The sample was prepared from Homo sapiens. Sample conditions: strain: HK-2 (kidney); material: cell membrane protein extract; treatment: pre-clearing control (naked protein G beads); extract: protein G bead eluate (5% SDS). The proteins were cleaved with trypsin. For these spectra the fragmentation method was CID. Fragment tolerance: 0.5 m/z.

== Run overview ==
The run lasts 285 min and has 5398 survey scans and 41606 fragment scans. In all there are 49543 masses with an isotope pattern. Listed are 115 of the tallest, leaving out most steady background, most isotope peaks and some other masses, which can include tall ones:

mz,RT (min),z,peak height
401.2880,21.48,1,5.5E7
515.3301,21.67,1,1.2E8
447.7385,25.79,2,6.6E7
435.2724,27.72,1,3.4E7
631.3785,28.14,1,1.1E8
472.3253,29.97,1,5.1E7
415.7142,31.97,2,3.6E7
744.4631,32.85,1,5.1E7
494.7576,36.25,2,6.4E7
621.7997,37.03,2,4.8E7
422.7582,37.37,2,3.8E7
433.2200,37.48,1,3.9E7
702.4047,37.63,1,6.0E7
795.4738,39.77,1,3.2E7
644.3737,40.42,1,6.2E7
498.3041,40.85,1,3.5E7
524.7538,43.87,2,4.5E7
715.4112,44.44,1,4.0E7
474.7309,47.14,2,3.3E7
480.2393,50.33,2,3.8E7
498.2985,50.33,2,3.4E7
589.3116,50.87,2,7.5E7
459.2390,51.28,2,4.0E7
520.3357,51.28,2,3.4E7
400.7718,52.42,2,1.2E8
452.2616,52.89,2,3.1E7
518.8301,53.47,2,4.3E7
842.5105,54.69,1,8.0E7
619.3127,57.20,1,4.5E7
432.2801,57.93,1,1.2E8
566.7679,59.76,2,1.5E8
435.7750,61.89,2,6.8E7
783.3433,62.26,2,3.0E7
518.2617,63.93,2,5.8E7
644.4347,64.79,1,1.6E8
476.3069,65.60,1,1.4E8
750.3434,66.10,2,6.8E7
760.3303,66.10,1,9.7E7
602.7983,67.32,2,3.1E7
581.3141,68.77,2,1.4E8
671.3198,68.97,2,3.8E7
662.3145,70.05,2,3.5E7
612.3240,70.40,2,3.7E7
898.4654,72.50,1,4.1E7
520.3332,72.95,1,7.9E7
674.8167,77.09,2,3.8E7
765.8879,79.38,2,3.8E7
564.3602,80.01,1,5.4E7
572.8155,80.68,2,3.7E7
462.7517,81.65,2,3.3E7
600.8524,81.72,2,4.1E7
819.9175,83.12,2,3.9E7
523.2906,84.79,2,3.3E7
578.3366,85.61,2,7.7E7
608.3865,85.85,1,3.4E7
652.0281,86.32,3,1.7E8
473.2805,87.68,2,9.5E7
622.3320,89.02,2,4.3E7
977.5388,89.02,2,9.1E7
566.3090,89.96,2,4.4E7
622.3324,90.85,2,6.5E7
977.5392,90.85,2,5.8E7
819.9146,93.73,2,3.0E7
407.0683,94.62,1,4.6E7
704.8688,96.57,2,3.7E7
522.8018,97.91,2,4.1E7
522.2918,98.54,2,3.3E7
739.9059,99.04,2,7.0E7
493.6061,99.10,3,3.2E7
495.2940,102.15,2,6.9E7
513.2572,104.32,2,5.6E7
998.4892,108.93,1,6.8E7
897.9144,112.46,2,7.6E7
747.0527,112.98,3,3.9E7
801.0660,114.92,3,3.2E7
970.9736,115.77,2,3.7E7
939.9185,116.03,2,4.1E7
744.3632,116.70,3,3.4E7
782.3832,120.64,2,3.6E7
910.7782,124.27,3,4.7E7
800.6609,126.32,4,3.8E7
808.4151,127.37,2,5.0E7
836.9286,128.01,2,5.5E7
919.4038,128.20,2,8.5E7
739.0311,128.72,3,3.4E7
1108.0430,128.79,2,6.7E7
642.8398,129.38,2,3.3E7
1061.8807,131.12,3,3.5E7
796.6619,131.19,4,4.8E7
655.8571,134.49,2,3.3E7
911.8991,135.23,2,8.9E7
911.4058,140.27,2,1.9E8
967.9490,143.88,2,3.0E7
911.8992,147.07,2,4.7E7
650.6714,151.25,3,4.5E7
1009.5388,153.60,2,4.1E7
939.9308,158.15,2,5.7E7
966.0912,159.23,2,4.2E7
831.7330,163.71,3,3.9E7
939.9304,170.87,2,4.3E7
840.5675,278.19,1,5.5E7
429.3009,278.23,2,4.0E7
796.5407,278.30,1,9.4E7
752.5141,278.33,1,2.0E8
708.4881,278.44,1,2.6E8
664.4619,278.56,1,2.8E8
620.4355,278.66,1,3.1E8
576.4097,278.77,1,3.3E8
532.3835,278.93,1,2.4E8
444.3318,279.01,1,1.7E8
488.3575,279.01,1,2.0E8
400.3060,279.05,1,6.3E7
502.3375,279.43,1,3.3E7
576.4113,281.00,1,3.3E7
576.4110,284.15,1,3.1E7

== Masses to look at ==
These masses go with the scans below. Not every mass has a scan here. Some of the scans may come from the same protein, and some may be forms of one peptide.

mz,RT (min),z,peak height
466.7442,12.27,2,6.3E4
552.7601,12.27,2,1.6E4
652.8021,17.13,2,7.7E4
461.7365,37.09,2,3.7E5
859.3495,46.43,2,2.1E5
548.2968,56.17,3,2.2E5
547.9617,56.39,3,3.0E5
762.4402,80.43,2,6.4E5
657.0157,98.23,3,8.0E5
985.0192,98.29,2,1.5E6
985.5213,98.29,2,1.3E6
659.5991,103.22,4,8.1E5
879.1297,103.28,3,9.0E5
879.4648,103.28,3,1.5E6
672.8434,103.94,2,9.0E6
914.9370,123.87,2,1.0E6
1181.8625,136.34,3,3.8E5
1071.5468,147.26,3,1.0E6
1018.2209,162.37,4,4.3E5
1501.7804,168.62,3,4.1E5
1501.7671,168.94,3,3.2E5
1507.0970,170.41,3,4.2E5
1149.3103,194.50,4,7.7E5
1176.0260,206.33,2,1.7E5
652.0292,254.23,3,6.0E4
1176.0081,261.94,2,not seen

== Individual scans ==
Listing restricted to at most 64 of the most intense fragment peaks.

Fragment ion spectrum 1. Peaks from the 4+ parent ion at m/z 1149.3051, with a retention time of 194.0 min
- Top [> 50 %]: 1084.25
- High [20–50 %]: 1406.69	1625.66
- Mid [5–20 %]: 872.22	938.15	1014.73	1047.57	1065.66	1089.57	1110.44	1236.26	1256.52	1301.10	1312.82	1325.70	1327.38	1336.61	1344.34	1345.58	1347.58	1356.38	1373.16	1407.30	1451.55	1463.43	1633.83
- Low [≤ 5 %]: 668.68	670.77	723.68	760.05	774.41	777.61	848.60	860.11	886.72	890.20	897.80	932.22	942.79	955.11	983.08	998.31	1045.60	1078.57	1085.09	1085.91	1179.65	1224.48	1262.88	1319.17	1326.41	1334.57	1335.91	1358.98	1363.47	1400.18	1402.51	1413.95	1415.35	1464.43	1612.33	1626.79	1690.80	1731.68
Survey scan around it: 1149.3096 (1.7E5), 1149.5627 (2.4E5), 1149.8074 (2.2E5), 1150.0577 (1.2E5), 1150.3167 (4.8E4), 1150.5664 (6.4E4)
Putative peptide: EAMQQADDWLGVPQVITPEEIIHPDVDEHSVMTYLSQFPK via the M+1 peak
Assignment confidence: 0.50
Runners-up: EAMQ[Deamidated]QADDWLGVPQVITPEEIIHPDVDEHSVMTYLSQFPK [0.10]; EAMQQ[Deamidated]ADDWLGVPQVITPEEIIHPDVDEHSVMTYLSQFPK [0.10]; EAMQQADDWLGVPQ[Deamidated]VITPEEIIHPDVDEHSVMTYLSQFPK [0.10]; anything else [0.20]
Source protein: Filamin-B (FLNB, O75369)
Annotated peaks under the best match: 774.41 = b7, 938.15 = y24+++, 1065.66 = y18++, 1084.25 = y28+++, 1110.44 = b20-H2O++, 1301.10 = b23++, 1344.34 = b12, 1356.38 = y23++, 1406.69 = y24++, 1463.43 = y25++, 1625.66 = y28++, 1690.80 = b30++

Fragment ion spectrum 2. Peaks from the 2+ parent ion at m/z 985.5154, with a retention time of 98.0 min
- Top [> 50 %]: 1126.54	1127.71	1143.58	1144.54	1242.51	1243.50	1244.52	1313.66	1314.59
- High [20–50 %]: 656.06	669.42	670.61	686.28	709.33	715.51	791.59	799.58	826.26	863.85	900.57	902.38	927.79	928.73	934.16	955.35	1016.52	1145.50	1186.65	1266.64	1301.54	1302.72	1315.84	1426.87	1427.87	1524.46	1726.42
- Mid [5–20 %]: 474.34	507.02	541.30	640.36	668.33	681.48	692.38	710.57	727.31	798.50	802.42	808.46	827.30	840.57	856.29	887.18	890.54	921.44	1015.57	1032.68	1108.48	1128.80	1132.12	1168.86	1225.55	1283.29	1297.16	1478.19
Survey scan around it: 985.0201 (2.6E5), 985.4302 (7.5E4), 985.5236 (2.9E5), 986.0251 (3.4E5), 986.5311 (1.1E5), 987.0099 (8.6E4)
Putative peptide: DAGEGLLAVQ[Deamidated]ITDQEGKPK
Assignment confidence: 0.55
Runners-up: DAGEGLLAVQITDQEGKPK via the M+1 peak [0.40]
Source protein: Filamin-B (FLNB, O75369)
Annotated peaks under the best match: 541.30 = y5-NH3, 656.06 = b7, 668.33 = y6-H2O, 686.28 = y6, 709.33 = b8-H2O, 727.31 = b8, 799.58 = y15++, 808.46 = b9-H2O, 826.26 = b9, 827.30 = b9 isotope, 863.85 = y16++ or b17++, 902.38 = y8, 955.35 = b10, 1015.57 = y9, 1144.54 = y10, 1145.50 = y10 isotope, 1225.55 = y11-H2O, 1243.50 = y11, 1244.52 = y11 isotope, 1266.64 = b13-H2O, 1314.59 = y12, 1427.87 = y13

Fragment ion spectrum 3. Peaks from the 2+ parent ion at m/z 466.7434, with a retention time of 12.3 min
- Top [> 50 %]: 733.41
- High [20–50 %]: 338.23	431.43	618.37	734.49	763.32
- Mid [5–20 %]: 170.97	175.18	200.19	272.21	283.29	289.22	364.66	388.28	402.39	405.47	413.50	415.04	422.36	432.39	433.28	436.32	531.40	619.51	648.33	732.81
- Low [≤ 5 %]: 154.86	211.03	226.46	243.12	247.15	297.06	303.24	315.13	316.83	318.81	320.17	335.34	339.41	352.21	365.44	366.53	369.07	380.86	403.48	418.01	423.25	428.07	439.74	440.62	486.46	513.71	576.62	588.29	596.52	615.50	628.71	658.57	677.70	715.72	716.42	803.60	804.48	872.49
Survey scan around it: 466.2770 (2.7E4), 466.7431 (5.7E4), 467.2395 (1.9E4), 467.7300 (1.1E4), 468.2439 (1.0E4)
Putative peptide: AKDSEINR
Assignment confidence: 0.99
Source protein: Cytospin-B (SPECC1, Q5M775)
Annotated peaks: 175.18 = y1, 200.19 = b2, 272.21 = y2-NH3, 289.22 = y2, 315.13 = b3, 431.43 = y7++, 618.37 = y5, 619.51 = y5 isotope, 716.42 = y6-NH3, 733.41 = y6, 734.49 = y6 isotope

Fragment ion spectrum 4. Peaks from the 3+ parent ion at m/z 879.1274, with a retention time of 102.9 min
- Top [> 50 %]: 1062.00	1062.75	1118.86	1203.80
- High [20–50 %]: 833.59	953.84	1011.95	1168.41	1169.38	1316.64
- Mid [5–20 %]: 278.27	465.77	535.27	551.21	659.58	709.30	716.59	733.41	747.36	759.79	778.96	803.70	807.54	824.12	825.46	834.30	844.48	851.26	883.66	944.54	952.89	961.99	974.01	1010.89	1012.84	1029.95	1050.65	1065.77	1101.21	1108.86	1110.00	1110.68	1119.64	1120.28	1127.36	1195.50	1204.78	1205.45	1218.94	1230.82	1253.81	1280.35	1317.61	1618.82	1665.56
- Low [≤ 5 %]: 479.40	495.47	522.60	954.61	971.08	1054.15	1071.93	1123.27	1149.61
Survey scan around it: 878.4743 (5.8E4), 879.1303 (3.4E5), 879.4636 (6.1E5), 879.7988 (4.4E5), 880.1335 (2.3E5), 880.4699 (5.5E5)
Putative peptide: TQAVLTVQEPHDGTQPWFISKPR
Assignment confidence: 0.99
Source protein: Myosin light chain kinase, smooth muscle (MYLK, Q15746)
Annotated peaks: 716.59 = y12++, 747.36 = y6, 803.70 = b15++, 833.59 = y14++, 952.89 = y16-H2O++, 961.99 = y16++, 1011.95 = y17++, 1050.65 = b10-NH3, 1062.00 = y18++, 1118.86 = y19++ or b20++, 1168.41 = y20++, 1203.80 = y21++, 1316.64 = y11, 1317.61 = y11 isotope

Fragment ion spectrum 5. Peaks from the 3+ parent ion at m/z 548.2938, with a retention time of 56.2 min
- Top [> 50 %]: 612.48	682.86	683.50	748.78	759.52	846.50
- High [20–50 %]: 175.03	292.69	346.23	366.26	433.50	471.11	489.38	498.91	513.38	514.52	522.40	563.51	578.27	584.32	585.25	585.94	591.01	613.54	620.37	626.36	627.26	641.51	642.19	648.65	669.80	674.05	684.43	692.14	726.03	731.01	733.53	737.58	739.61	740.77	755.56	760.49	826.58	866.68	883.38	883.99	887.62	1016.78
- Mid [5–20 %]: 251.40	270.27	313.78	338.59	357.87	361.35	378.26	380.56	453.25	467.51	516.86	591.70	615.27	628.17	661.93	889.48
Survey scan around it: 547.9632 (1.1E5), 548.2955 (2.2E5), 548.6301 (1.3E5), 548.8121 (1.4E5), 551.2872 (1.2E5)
Putative peptide: LRENVFQEHQTLK via the M+1 peak
Assignment confidence: 0.80
Runners-up: LREN[Deamidated]VFQEHQTLK [0.05]; anything else [0.15]
Source protein: Src substrate cortactin (CTTN, Q14247)
Annotated peaks under the best match: 270.27 = b2, 313.78 = y5++, 361.35 = y3, 378.26 = y6++, 380.56 = b6++, 433.50 = y7-H2O++, 489.38 = y4, 513.38 = b4, 612.48 = b5, 613.54 = b5 isotope, 626.36 = y5, 641.51 = b10++, 692.14 = b11++, 748.78 = b12++, 755.56 = y6, 759.52 = b6, 760.49 = b6 isotope, 883.38 = y7, 887.62 = b7

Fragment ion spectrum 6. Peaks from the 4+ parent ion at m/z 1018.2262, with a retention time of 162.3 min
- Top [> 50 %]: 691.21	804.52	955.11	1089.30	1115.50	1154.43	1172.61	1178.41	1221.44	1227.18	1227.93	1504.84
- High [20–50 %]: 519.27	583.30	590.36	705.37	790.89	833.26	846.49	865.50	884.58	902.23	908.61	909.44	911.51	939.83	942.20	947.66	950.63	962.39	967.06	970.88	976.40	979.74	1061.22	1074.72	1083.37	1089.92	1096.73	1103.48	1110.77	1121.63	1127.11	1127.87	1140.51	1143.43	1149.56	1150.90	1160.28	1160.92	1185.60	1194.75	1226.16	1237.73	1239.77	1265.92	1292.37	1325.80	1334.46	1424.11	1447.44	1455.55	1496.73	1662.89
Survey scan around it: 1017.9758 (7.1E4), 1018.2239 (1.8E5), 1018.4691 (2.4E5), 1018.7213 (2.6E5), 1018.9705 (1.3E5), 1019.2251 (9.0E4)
Putative peptide: MEENHHSTAEELQATLQELSDQQQMVQELTAENEK via the M+1 peak
Assignment confidence: 0.60
Runners-up: MEEN[Deamidated]HHSTAEELQATLQELSDQQQMVQELTAENEK [0.05]; anything else [0.35]
Source protein: Cytospin-B (SPECC1, Q5M775), if the peptide is right
Annotated peaks under the best match: 519.27 = y4, 590.36 = y5, 691.21 = y6, 804.52 = y7, 865.50 = b7, 911.51 = b16++, 939.83 = y16++, 1089.30 = b28+++, 1096.73 = b19++, 1127.11 = b29+++, 1140.51 = b20++, 1149.56 = b10-NH3, 1160.92 = b30+++ or y10, 1325.80 = b23++, 1455.55 = b25++, 1504.84 = b26++

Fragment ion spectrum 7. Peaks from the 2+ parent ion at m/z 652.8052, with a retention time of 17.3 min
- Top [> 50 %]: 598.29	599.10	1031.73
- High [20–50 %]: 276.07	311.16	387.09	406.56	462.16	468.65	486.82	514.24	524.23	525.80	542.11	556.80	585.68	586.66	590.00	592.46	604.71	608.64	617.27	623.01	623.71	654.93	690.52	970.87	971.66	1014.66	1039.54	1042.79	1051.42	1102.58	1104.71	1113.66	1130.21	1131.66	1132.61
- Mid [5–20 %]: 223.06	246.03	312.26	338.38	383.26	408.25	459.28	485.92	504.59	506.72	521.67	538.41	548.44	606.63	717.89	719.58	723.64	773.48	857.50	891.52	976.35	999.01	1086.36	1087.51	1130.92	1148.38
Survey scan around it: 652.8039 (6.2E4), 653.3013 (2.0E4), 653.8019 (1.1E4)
Putative peptide: RPC[Carbamidomethyl]QC[Carbamidomethyl]NTAAAR
Assignment confidence: 0.98
Source protein: Scavenger receptor class F member 1 (SCARF1, Q14162)
Annotated peaks: 246.03 = y2, 514.24 = a4, 524.23 = b4-H2O, 542.11 = b4, 891.52 = y8, 1051.42 = y9, 1148.38 = y10

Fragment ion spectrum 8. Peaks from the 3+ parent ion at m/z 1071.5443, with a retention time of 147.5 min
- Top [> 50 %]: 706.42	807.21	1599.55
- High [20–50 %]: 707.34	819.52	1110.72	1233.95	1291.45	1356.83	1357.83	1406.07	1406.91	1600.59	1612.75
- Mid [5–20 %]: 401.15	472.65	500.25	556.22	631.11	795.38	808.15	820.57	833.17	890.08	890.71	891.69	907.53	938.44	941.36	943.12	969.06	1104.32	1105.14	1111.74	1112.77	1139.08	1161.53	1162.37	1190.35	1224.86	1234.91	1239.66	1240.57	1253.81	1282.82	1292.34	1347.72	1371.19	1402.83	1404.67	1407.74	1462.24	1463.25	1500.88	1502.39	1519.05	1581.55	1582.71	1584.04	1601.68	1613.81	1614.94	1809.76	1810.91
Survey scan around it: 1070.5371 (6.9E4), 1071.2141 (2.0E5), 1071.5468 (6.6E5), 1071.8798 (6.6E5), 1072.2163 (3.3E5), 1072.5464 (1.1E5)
Putative peptide: unknown

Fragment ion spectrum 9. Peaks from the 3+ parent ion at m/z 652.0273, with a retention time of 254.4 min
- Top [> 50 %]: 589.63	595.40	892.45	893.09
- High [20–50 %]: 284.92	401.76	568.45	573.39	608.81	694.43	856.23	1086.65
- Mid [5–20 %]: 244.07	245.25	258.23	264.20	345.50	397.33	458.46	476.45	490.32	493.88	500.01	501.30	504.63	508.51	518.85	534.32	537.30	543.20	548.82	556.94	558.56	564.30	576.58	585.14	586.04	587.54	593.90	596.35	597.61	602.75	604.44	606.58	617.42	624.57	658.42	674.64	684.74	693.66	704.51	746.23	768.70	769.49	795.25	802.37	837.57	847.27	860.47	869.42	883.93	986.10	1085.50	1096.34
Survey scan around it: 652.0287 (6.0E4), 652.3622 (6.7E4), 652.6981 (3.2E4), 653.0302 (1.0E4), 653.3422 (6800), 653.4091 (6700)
Putative peptide: VAPEEHPVLLTEAPLNPK
Assignment confidence: 0.55
Runners-up: VAPDEHPILLTEAPLNPK [0.20]; anything else [0.25]
Source protein: Actin, cytoplasmic 1 (ACTB, P60709) (or a close relative), if the peptide is right
Annotated peaks under the best match: 244.07 = y2, 284.92 = y5++, 397.33 = b4, 548.82 = y10++, 568.45 = y5, 585.14 = b11-H2O++, 593.90 = b11++, 595.40 = y16+++, 658.42 = b12++, 768.70 = y7, 847.27 = b16-H2O++, 856.23 = b16++, 869.42 = y8, 892.45 = y16++, 1085.50 = b10

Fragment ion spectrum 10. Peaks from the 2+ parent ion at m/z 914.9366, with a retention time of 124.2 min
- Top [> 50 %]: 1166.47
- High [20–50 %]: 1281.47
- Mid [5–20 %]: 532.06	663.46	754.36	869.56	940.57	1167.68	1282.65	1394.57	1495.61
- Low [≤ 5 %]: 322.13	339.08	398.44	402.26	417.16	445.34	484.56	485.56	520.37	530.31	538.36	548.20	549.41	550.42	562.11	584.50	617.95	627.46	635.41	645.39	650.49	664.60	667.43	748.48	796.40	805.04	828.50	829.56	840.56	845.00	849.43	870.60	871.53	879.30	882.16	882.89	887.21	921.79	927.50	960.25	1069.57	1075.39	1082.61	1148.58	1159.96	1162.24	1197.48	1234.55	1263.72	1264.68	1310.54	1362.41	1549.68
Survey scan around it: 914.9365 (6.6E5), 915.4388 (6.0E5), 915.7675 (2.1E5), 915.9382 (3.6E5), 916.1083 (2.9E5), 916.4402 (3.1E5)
Putative peptide: YGLTLDPEADSEYLSR
Assignment confidence: 0.99
Source protein: Supervillin (SVIL, O95425)
Annotated peaks: 417.16 = b4-H2O, 530.31 = b5-H2O, 538.36 = y4, 645.39 = b6-H2O, 663.46 = b6, 664.60 = b6 isotope, 748.48 = y13++, 754.36 = y6, 805.04 = y14++, 869.56 = y7, 870.60 = y7 isotope, 940.57 = y8, 960.25 = b9, 1069.57 = y9, 1148.58 = y10-H2O, 1166.47 = y10, 1281.47 = y11, 1282.65 = y11 isotope, 1394.57 = y12, 1495.61 = y13

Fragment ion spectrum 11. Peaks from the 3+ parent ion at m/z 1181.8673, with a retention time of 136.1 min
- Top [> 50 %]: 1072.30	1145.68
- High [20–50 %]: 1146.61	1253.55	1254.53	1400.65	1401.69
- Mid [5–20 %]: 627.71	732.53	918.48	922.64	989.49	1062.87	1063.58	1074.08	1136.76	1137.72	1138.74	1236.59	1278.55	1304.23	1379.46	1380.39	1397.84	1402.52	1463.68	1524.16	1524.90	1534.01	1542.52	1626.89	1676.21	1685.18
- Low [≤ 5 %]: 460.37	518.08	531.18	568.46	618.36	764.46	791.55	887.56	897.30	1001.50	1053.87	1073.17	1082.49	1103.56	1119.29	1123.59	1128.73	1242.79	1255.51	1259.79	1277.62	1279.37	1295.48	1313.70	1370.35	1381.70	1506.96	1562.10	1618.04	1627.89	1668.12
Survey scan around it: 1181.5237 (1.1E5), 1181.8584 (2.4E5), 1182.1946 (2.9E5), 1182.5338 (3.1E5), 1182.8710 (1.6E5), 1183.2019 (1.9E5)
Putative peptide: GTQHSLC[Carbamidomethyl]IQ[Deamidated]EVFPEDTGTYTC[Carbamidomethyl]EAWNSAGEVR
Assignment confidence: 0.55
Runners-up: GTQHSLC[Carbamidomethyl]IQEVFPEDTGTYTC[Carbamidomethyl]EAWNSAGEVR via the M+1 peak [0.25]; GTQ[Deamidated]HSLC[Carbamidomethyl]IQEVFPEDTGTYTC[Carbamidomethyl]EAWNSAGEVR [0.10]
Source protein: Myosin light chain kinase, smooth muscle (MYLK, Q15746)
Annotated peaks under the best match: 531.18 = y5, 618.36 = y6, 732.53 = y7, 897.30 = b8, 918.48 = y8, 922.64 = b16++, 989.49 = y9, 1001.50 = b18++, 1062.87 = y19-H2O++, 1072.30 = y19++, 1074.08 = b19-H2O++, 1145.68 = y20++, 1236.59 = b11-H2O, 1254.53 = b11, 1255.51 = b11 isotope, 1259.79 = y22++, 1278.55 = y11, 1279.37 = y11 isotope, 1313.70 = b23++, 1379.46 = y12, 1380.39 = y12 isotope, 1397.84 = b24-H2O++, 1463.68 = b25++, 1676.21 = b30-H2O++, 1685.18 = b30++

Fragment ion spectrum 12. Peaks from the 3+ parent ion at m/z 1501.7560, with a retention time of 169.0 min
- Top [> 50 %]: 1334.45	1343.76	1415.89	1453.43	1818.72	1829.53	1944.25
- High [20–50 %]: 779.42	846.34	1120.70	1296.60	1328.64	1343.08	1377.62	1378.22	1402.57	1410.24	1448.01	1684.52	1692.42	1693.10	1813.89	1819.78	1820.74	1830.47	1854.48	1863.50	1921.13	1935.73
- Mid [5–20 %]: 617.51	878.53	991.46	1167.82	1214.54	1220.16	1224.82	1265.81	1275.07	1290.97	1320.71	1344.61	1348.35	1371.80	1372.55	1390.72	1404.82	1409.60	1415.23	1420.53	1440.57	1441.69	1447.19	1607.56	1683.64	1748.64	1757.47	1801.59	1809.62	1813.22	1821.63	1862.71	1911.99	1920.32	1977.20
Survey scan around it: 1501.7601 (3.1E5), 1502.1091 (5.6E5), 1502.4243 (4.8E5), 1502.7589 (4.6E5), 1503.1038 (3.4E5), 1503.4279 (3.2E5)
Putative peptide: LGEHNIDVLEGNEQFINAAK[Formyl]IITHPNFNGNTLDNDIMLIK
Assignment confidence: 0.30
Runners-up: LGEHNIDVLEGNEQFINAAKIIT[Formyl]HPNFNGNTLDNDIMLIK [0.10]; anything else [0.60]
Source protein: Trypsin (P00761, Sus scrofa), a common contaminant, if the peptide is right
Annotated peaks under the best match: 617.51 = y5, 779.42 = b7, 846.34 = y7, 878.53 = b8, 991.46 = b9, 1120.70 = b10, 1167.82 = b21++, 1220.16 = y21++ or b33+++, 1265.81 = b23-H2O++, 1296.60 = b35+++, 1328.64 = y12-H2O, 1334.45 = b24-H2O++ or b36+++, 1343.08 = b24++, 1348.35 = y24++, 1402.57 = b13-H2O, 1404.82 = y25++, 1420.53 = b13, 1453.43 = b39+++, 1692.42 = y30++, 1813.89 = y32++, 1818.72 = y16, 1819.78 = y16 isotope, 1829.53 = b33++, 1920.32 = y34++, 1944.25 = b35++, 1977.20 = y35++

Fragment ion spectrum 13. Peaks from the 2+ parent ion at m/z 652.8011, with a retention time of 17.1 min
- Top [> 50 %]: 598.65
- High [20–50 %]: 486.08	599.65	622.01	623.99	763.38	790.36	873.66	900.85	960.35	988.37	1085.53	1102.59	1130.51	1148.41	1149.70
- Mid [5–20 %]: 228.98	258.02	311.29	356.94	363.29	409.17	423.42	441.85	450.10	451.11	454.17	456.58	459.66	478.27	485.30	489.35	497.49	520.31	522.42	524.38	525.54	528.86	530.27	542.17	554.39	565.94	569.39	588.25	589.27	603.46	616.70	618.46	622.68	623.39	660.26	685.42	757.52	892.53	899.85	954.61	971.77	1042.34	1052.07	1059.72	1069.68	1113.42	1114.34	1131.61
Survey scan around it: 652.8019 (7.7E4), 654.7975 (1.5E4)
Putative peptide: RPC[Carbamidomethyl]QC[Carbamidomethyl]NTAAAR
Assignment confidence: 0.99
Source protein: Scavenger receptor class F member 1 (SCARF1, Q14162)
Annotated peaks: 489.35 = y5, 524.38 = b4-H2O, 542.17 = b4, 603.46 = y6, 763.38 = y7, 988.37 = b8, 1042.34 = b9-NH3, 1113.42 = b10-NH3, 1130.51 = b10, 1131.61 = b10 isotope, 1148.41 = y10

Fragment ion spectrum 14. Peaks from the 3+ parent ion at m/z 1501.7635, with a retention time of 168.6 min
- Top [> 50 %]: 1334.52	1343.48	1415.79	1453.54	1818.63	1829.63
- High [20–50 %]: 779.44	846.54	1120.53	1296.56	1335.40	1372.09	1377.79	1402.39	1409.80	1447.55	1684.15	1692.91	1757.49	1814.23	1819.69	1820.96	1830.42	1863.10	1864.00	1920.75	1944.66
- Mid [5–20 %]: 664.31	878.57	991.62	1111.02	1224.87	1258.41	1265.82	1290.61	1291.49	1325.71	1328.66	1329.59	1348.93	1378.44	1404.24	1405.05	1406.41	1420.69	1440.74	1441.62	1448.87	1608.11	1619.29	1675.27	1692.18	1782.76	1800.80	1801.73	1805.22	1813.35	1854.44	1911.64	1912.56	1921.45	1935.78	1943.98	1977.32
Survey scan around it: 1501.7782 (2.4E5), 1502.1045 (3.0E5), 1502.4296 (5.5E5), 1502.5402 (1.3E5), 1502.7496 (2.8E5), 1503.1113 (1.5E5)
Putative peptide: LGEHNIDVLEGNEQFINAAK[Formyl]IITHPNFNGNTLDNDIMLIK
Assignment confidence: 0.20
Runners-up: LGEHNIDVLEGNEQFINAAKIIT[Formyl]HPNFNGNTLDNDIMLIK [0.10]; anything else [0.70]
Source protein: Trypsin (P00761, Sus scrofa), a common contaminant, if the peptide is right
Annotated peaks under the best match: 664.31 = b6, 779.44 = b7, 846.54 = y7, 878.57 = b8, 991.62 = b9, 1111.02 = b20++, 1120.53 = b10, 1265.82 = b23-H2O++, 1291.49 = y23++ or b12, 1296.56 = b35+++, 1343.48 = b24++, 1377.79 = b37+++, 1402.39 = y37+++, 1415.79 = b38+++, 1420.69 = b13, 1448.87 = b26++, 1453.54 = b39+++, 1608.11 = b29++ or y14, 1692.18 = y30++, 1813.35 = y32++, 1818.63 = y16, 1819.69 = y16 isotope, 1829.63 = b33++, 1863.10 = y33++, 1911.64 = y34-H2O++, 1920.75 = y34++, 1943.98 = b35++, 1977.32 = y35++

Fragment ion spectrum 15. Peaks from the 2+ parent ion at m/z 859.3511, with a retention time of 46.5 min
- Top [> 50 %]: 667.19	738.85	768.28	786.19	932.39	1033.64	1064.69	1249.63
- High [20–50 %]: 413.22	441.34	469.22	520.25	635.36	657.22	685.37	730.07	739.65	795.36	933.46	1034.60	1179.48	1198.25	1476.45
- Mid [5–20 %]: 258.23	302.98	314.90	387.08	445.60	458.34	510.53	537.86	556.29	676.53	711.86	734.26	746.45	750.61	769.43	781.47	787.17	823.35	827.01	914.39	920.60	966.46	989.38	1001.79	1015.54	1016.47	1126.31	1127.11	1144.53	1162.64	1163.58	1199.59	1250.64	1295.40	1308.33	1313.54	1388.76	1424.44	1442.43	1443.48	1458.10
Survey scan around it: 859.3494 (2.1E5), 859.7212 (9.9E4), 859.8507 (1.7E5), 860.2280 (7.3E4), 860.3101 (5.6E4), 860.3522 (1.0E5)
Putative peptide: C[Pyro-carbamidomethyl]TSHSETPTVDDEEK
Assignment confidence: 0.70
Runners-up: anything else [0.30]
Source protein: Supervillin (SVIL, O95425), if the peptide is right
Annotated peaks: 258.23 = y2-H2O, 441.34 = a4, 469.22 = b4, 520.25 = y4, 556.29 = b5, 635.36 = y5, 657.22 = a6 or b12++, 667.19 = b6-H2O, 685.37 = b6, 734.26 = y6, 768.28 = b7-H2O, 769.43 = b7-H2O isotope, 786.19 = b7, 787.17 = b7 isotope, 914.39 = y8-H2O, 932.39 = y8, 933.46 = y8 isotope, 966.46 = b9-H2O, 1015.54 = y9-H2O, 1016.47 = y9-H2O isotope, 1033.64 = y9, 1034.60 = y9 isotope, 1144.53 = y10-H2O, 1162.64 = y10, 1163.58 = y10 isotope, 1249.63 = y11, 1250.64 = y11 isotope, 1313.54 = b12, 1442.43 = b13

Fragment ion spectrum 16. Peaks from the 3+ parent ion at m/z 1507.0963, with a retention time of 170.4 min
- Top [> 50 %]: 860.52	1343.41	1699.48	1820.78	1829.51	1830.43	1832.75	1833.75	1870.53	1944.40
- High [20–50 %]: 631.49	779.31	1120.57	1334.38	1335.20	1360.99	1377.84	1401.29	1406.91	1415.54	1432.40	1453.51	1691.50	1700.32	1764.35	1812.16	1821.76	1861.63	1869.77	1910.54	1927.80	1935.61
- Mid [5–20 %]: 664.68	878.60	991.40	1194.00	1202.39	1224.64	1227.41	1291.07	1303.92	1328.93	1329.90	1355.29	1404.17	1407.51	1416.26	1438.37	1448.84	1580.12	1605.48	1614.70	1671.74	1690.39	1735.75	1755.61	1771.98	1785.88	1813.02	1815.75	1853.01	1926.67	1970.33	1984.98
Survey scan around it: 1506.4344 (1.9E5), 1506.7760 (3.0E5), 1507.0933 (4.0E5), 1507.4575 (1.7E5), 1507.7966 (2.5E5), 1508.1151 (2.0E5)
Putative peptide: LGEHNIDVLEGNEQFINAAK[Formyl]IITHPNFNGNTLDNDIM[Oxidation]LIK
Assignment confidence: 0.15
Runners-up: LGEHNIDVLEGNEQFINAAKIIT[Formyl]HPNFNGNTLDNDIM[Oxidation]LIK [0.10]; LGEHNIDVLEGNEQFINAAKIITHPNFNGNT[Formyl]LDNDIM[Oxidation]LIK [0.05]; anything else [0.70]
Source protein: Trypsin (P00761, Sus scrofa), a common contaminant, if the peptide is right
Annotated peaks under the best match: 779.31 = b7, 860.52 = b8-H2O or y23-H2O+++, 878.60 = b8, 991.40 = b9 or y26+++, 1120.57 = b10, 1334.38 = b24-H2O++ or b36+++, 1343.41 = b24++, 1407.51 = y37+++, 1448.84 = b26++, 1614.70 = y28++, 1671.74 = y29++, 1691.50 = y30-H2O++, 1771.98 = b32++, 1829.51 = b33++, 1944.40 = b35++, 1984.98 = y35++

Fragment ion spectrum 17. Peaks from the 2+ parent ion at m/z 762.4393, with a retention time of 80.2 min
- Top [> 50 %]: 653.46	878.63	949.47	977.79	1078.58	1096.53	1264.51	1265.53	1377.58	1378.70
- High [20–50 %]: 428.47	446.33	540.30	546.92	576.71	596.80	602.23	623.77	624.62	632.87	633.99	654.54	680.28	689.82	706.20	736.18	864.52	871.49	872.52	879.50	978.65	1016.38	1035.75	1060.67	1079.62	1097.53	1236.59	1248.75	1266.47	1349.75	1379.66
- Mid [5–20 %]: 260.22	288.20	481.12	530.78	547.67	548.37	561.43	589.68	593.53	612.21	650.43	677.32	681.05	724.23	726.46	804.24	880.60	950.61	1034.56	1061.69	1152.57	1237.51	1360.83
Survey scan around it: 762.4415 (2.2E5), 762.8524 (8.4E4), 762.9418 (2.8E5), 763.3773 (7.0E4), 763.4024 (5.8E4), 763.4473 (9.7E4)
Putative peptide: ITGRPQPQVTWLK
Assignment confidence: 0.99
Source protein: Myosin light chain kinase, smooth muscle (MYLK, Q15746)
Annotated peaks: 260.22 = y2, 446.33 = y3, 653.46 = b6, 654.54 = b6 isotope, 706.20 = y12++, 871.49 = y7, 872.52 = y7 isotope, 878.63 = b8, 879.50 = b8 isotope, 977.79 = b9, 978.65 = b9 isotope, 1060.67 = b10-H2O, 1061.69 = b10-H2O isotope, 1078.58 = b10, 1079.62 = b10 isotope, 1096.53 = y9, 1097.53 = y9 isotope, 1264.51 = b11, 1265.53 = b11 isotope, 1360.83 = b12-NH3, 1377.58 = b12, 1378.70 = b12 isotope

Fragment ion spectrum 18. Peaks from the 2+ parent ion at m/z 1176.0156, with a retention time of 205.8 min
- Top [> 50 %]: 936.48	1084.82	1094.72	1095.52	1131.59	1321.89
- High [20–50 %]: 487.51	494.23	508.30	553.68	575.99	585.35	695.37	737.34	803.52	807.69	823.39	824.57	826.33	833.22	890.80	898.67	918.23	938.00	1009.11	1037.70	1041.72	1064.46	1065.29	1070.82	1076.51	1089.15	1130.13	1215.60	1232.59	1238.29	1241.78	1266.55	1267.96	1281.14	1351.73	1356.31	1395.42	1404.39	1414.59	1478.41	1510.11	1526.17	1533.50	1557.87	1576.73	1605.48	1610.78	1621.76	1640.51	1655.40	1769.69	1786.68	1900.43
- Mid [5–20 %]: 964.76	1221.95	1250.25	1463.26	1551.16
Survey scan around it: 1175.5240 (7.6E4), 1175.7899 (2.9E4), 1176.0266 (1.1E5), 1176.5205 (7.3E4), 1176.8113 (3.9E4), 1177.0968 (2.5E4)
Putative peptide: NAFAC[Carbamidomethyl]FDEEATGTIQEDYLR via the M+1 peak
Assignment confidence: 0.80
Runners-up: anything else [0.20]
Source protein: Myosin regulatory light chain 12A (MYL12A, P19105) (or a close relative), if the peptide is right
Annotated peaks: 695.37 = y5, 823.39 = y6, 824.57 = y6 isotope, 826.33 = b7, 936.48 = y7, 1037.70 = y8, 1094.72 = y9, 1266.55 = y11, 1395.42 = y12, 1414.59 = b13, 1621.76 = y14-H2O, 1769.69 = y15-NH3, 1786.68 = y15

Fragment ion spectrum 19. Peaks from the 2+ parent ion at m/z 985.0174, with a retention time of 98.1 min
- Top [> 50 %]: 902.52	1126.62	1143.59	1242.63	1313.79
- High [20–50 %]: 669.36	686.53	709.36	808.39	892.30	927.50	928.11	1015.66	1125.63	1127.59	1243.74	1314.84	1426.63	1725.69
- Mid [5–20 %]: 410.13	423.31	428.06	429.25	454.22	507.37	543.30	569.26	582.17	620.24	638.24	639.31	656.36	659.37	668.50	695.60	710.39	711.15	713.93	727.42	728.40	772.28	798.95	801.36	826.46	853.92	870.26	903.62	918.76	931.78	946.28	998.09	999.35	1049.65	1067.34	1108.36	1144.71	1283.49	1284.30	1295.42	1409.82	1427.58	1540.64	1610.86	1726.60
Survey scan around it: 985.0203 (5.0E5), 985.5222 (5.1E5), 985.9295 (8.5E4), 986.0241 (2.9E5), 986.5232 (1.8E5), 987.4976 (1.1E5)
Putative peptide: DAGEGLLAVQITDQEGKPK
Assignment confidence: 0.99
Source protein: Filamin-B (FLNB, O75369)
Annotated peaks: 429.25 = y4, 543.30 = b6, 638.24 = b7-H2O, 639.31 = b7-H2O isotope, 656.36 = b7, 669.36 = y6-NH3, 686.53 = y6, 709.36 = b8-H2O, 710.39 = b8-H2O isotope, 713.93 = y13++, 727.42 = b8, 728.40 = b8 isotope, 798.95 = y15++, 801.36 = y7, 808.39 = b9-H2O, 826.46 = b9, 892.30 = y17++, 902.52 = y8, 903.62 = y8 isotope, 927.50 = y18++, 1015.66 = y9, 1049.65 = b11-H2O, 1067.34 = b11, 1143.59 = y10, 1144.71 = y10 isotope, 1242.63 = y11, 1243.74 = y11 isotope, 1283.49 = b13, 1284.30 = b13 isotope, 1313.79 = y12, 1314.84 = y12 isotope, 1409.82 = y13-NH3, 1426.63 = y13, 1427.58 = y13 isotope, 1540.64 = b15, 1725.69 = b17 or y16

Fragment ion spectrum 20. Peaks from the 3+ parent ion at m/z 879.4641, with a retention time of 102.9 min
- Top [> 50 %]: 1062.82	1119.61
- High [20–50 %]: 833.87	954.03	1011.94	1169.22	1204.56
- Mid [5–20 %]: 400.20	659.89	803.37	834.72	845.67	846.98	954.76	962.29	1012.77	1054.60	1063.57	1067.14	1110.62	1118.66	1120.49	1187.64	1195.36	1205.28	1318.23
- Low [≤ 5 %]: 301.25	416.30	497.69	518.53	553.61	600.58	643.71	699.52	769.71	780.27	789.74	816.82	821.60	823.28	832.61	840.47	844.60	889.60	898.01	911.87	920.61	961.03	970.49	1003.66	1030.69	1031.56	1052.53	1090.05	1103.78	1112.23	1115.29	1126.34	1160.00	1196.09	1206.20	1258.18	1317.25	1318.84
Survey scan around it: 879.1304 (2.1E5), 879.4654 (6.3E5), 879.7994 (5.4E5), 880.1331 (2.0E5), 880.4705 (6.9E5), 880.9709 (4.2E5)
Putative peptide: TQAVLTVQEPHDGTQPWFISKPR via the M+1 peak
Assignment confidence: 0.70
Runners-up: TQAVLTVQEPHDGTQ[Deamidated]PWFISKPR [0.10]; anything else [0.20]
Source protein: Myosin light chain kinase, smooth muscle (MYLK, Q15746), if the peptide is right
Annotated peaks under the best match: 400.20 = y3 or b4, 803.37 = b15++, 833.87 = y14++, 845.67 = y22+++, 898.01 = y15++, 970.49 = b9, 1011.94 = y17++, 1030.69 = y8, 1031.56 = y8 isotope, 1118.66 = b20++ or y19++, 1204.56 = b11

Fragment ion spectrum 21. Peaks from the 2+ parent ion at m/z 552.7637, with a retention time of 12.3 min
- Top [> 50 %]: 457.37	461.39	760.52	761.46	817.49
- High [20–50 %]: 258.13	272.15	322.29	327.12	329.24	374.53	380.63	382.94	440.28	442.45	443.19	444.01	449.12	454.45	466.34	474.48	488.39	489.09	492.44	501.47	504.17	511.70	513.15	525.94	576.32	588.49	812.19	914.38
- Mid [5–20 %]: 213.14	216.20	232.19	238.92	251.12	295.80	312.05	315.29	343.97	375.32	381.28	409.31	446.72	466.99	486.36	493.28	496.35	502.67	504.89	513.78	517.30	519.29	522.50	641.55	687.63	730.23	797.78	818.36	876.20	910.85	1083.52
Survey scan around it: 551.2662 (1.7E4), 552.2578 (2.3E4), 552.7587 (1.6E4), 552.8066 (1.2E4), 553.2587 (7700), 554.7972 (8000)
Putative peptide: ATNGPSDSQAR via the M+1 peak
Assignment confidence: 0.98
Source protein: Uncharacterized protein KIAA1671 (KIAA1671, Q9BY89)
Annotated peaks: 409.31 = y8++, 457.37 = y9-H2O++, 461.39 = y4, 466.34 = y9++, 576.32 = y5, 760.52 = y7, 761.46 = y7 isotope, 817.49 = y8, 818.36 = y8 isotope

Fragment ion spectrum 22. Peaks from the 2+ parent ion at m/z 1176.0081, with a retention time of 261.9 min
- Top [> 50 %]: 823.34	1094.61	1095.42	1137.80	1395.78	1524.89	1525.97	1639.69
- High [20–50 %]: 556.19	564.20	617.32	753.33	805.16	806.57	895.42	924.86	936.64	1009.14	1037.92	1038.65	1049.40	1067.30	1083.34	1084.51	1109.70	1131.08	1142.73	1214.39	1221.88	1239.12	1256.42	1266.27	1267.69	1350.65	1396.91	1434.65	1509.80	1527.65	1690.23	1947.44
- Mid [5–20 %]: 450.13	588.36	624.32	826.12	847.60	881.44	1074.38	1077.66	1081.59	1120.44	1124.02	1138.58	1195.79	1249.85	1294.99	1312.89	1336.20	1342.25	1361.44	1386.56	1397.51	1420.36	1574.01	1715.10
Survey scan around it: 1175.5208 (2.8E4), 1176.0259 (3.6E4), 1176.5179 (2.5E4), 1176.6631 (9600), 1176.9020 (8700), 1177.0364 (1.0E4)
Putative peptide: NAFAC[Carbamidomethyl]FDEEATGTIQEDYLR via the M+1 peak
Assignment confidence: 0.40
Runners-up: anything else [0.60]
Source protein: Myosin regulatory light chain 12A (MYL12A, P19105) (or a close relative), if the peptide is right
Annotated peaks: 564.20 = b5, 823.34 = y6, 826.12 = b7, 936.64 = y7, 1067.30 = b9-NH3, 1077.66 = y9-NH3, 1083.34 = y18++, 1094.61 = y9, 1109.70 = y19-H2O++, 1195.79 = y10, 1256.42 = b11, 1386.56 = a13, 1395.78 = y12, 1396.91 = y12 isotope, 1397.51 = b13-NH3, 1524.89 = y13, 1525.97 = y13 isotope, 1527.65 = b14, 1639.69 = y14

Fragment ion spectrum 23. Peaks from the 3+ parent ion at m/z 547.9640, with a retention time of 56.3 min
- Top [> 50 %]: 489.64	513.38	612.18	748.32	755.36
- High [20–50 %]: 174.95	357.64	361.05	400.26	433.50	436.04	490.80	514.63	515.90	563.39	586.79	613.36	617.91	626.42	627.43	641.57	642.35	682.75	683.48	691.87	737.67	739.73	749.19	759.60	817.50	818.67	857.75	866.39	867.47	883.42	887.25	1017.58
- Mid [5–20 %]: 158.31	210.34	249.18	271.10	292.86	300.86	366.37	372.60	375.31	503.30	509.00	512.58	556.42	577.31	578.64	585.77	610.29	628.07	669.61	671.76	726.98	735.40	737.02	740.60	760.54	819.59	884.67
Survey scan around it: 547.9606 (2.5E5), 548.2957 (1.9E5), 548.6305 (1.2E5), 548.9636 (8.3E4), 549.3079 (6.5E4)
Putative peptide: LRENVFQEHQTLK
Assignment confidence: 0.99
Source protein: Src substrate cortactin (CTTN, Q14247)
Annotated peaks: 361.05 = y3, 509.00 = b8++, 513.38 = b4, 515.90 = y8++, 577.31 = b9++, 612.18 = b5, 613.36 = b5 isotope, 626.42 = y5, 641.57 = b10++, 691.87 = b11++, 748.32 = b12++, 755.36 = y6, 883.42 = y7, 887.25 = b7

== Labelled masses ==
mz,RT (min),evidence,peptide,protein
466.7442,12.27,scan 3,AKDSEINR,SPECC1
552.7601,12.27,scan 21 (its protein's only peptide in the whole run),ATNGPSDSQAR via the M+1 peak,KIAA1671 (rests on one peptide)
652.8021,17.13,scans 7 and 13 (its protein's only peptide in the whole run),RPC[Carbamidomethyl]QC[Carbamidomethyl]NTAAAR,SCARF1 (rests on one peptide)
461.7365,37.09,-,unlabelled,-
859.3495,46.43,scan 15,C[Pyro-carbamidomethyl]TSHSETPTVDDEEK (uncertain),"SVIL, if the peptide is right"
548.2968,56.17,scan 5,LRENVFQEHQTLK via the M+1 peak (modification uncertain),CTTN
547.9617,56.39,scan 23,LRENVFQEHQTLK,CTTN
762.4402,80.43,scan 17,ITGRPQPQVTWLK,MYLK
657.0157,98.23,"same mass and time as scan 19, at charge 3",DAGEGLLAVQITDQEGKPK,FLNB
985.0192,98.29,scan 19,DAGEGLLAVQITDQEGKPK,FLNB
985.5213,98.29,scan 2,DAGEGLLAVQ[Deamidated]ITDQEGKPK (modification uncertain),FLNB
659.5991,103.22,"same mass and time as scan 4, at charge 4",TQAVLTVQEPHDGTQPWFISKPR,MYLK
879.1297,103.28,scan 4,TQAVLTVQEPHDGTQPWFISKPR,MYLK
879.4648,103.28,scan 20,TQAVLTVQEPHDGTQPWFISKPR via the M+1 peak (uncertain),"MYLK, if the peptide is right"
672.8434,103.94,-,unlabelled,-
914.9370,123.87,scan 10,YGLTLDPEADSEYLSR,SVIL
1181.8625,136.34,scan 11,GTQHSLC[Carbamidomethyl]IQ[Deamidated]EVFPEDTGTYTC[Carbamidomethyl]EAWNSAGEVR (modification uncertain),MYLK
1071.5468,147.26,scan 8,unlabelled,-
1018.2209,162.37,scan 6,MEENHHSTAEELQATLQELSDQQQMVQELTAENEK via the M+1 peak (uncertain),"SPECC1, if the peptide is right"
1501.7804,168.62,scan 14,LGEHNIDVLEGNEQFINAAK[Formyl]IITHPNFNGNTLDNDIMLIK (only a guess),"Trypsin (P00761) of Sus scrofa, a contaminant, if the peptide is right"
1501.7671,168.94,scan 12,LGEHNIDVLEGNEQFINAAK[Formyl]IITHPNFNGNTLDNDIMLIK (only a guess),"Trypsin (P00761) of Sus scrofa, a contaminant, if the peptide is right"
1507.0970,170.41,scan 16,LGEHNIDVLEGNEQFINAAK[Formyl]IITHPNFNGNTLDNDIM[Oxidation]LIK (only a guess),"Trypsin (P00761) of Sus scrofa, a contaminant, if the peptide is right"
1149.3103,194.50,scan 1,EAMQQADDWLGVPQVITPEEIIHPDVDEHSVMTYLSQFPK via the M+1 peak (modification uncertain),FLNB
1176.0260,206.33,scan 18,NAFAC[Carbamidomethyl]FDEEATGTIQEDYLR via the M+1 peak (uncertain),"MYL12A (or a close relative), if the peptide is right"
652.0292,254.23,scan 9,VAPEEHPVLLTEAPLNPK (uncertain),"ACTB (or a close relative), if the peptide is right"
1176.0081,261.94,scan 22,NAFAC[Carbamidomethyl]FDEEATGTIQEDYLR via the M+1 peak (only a guess),"MYL12A (or a close relative), if the peptide is right"

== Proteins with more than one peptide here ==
- Scans 1, 2 and 19: 2 peptides of Filamin-B (FLNB, O75369). These scans cover residues 200-239 and 1546-1564 of its 2602 residues.
- Scans 4, 11 and 17: 3 peptides of Myosin light chain kinase, smooth muscle (MYLK, Q15746). These scans cover residues 184-196 and 675-728 of its 1914 residues. Scan 20 may belong here too.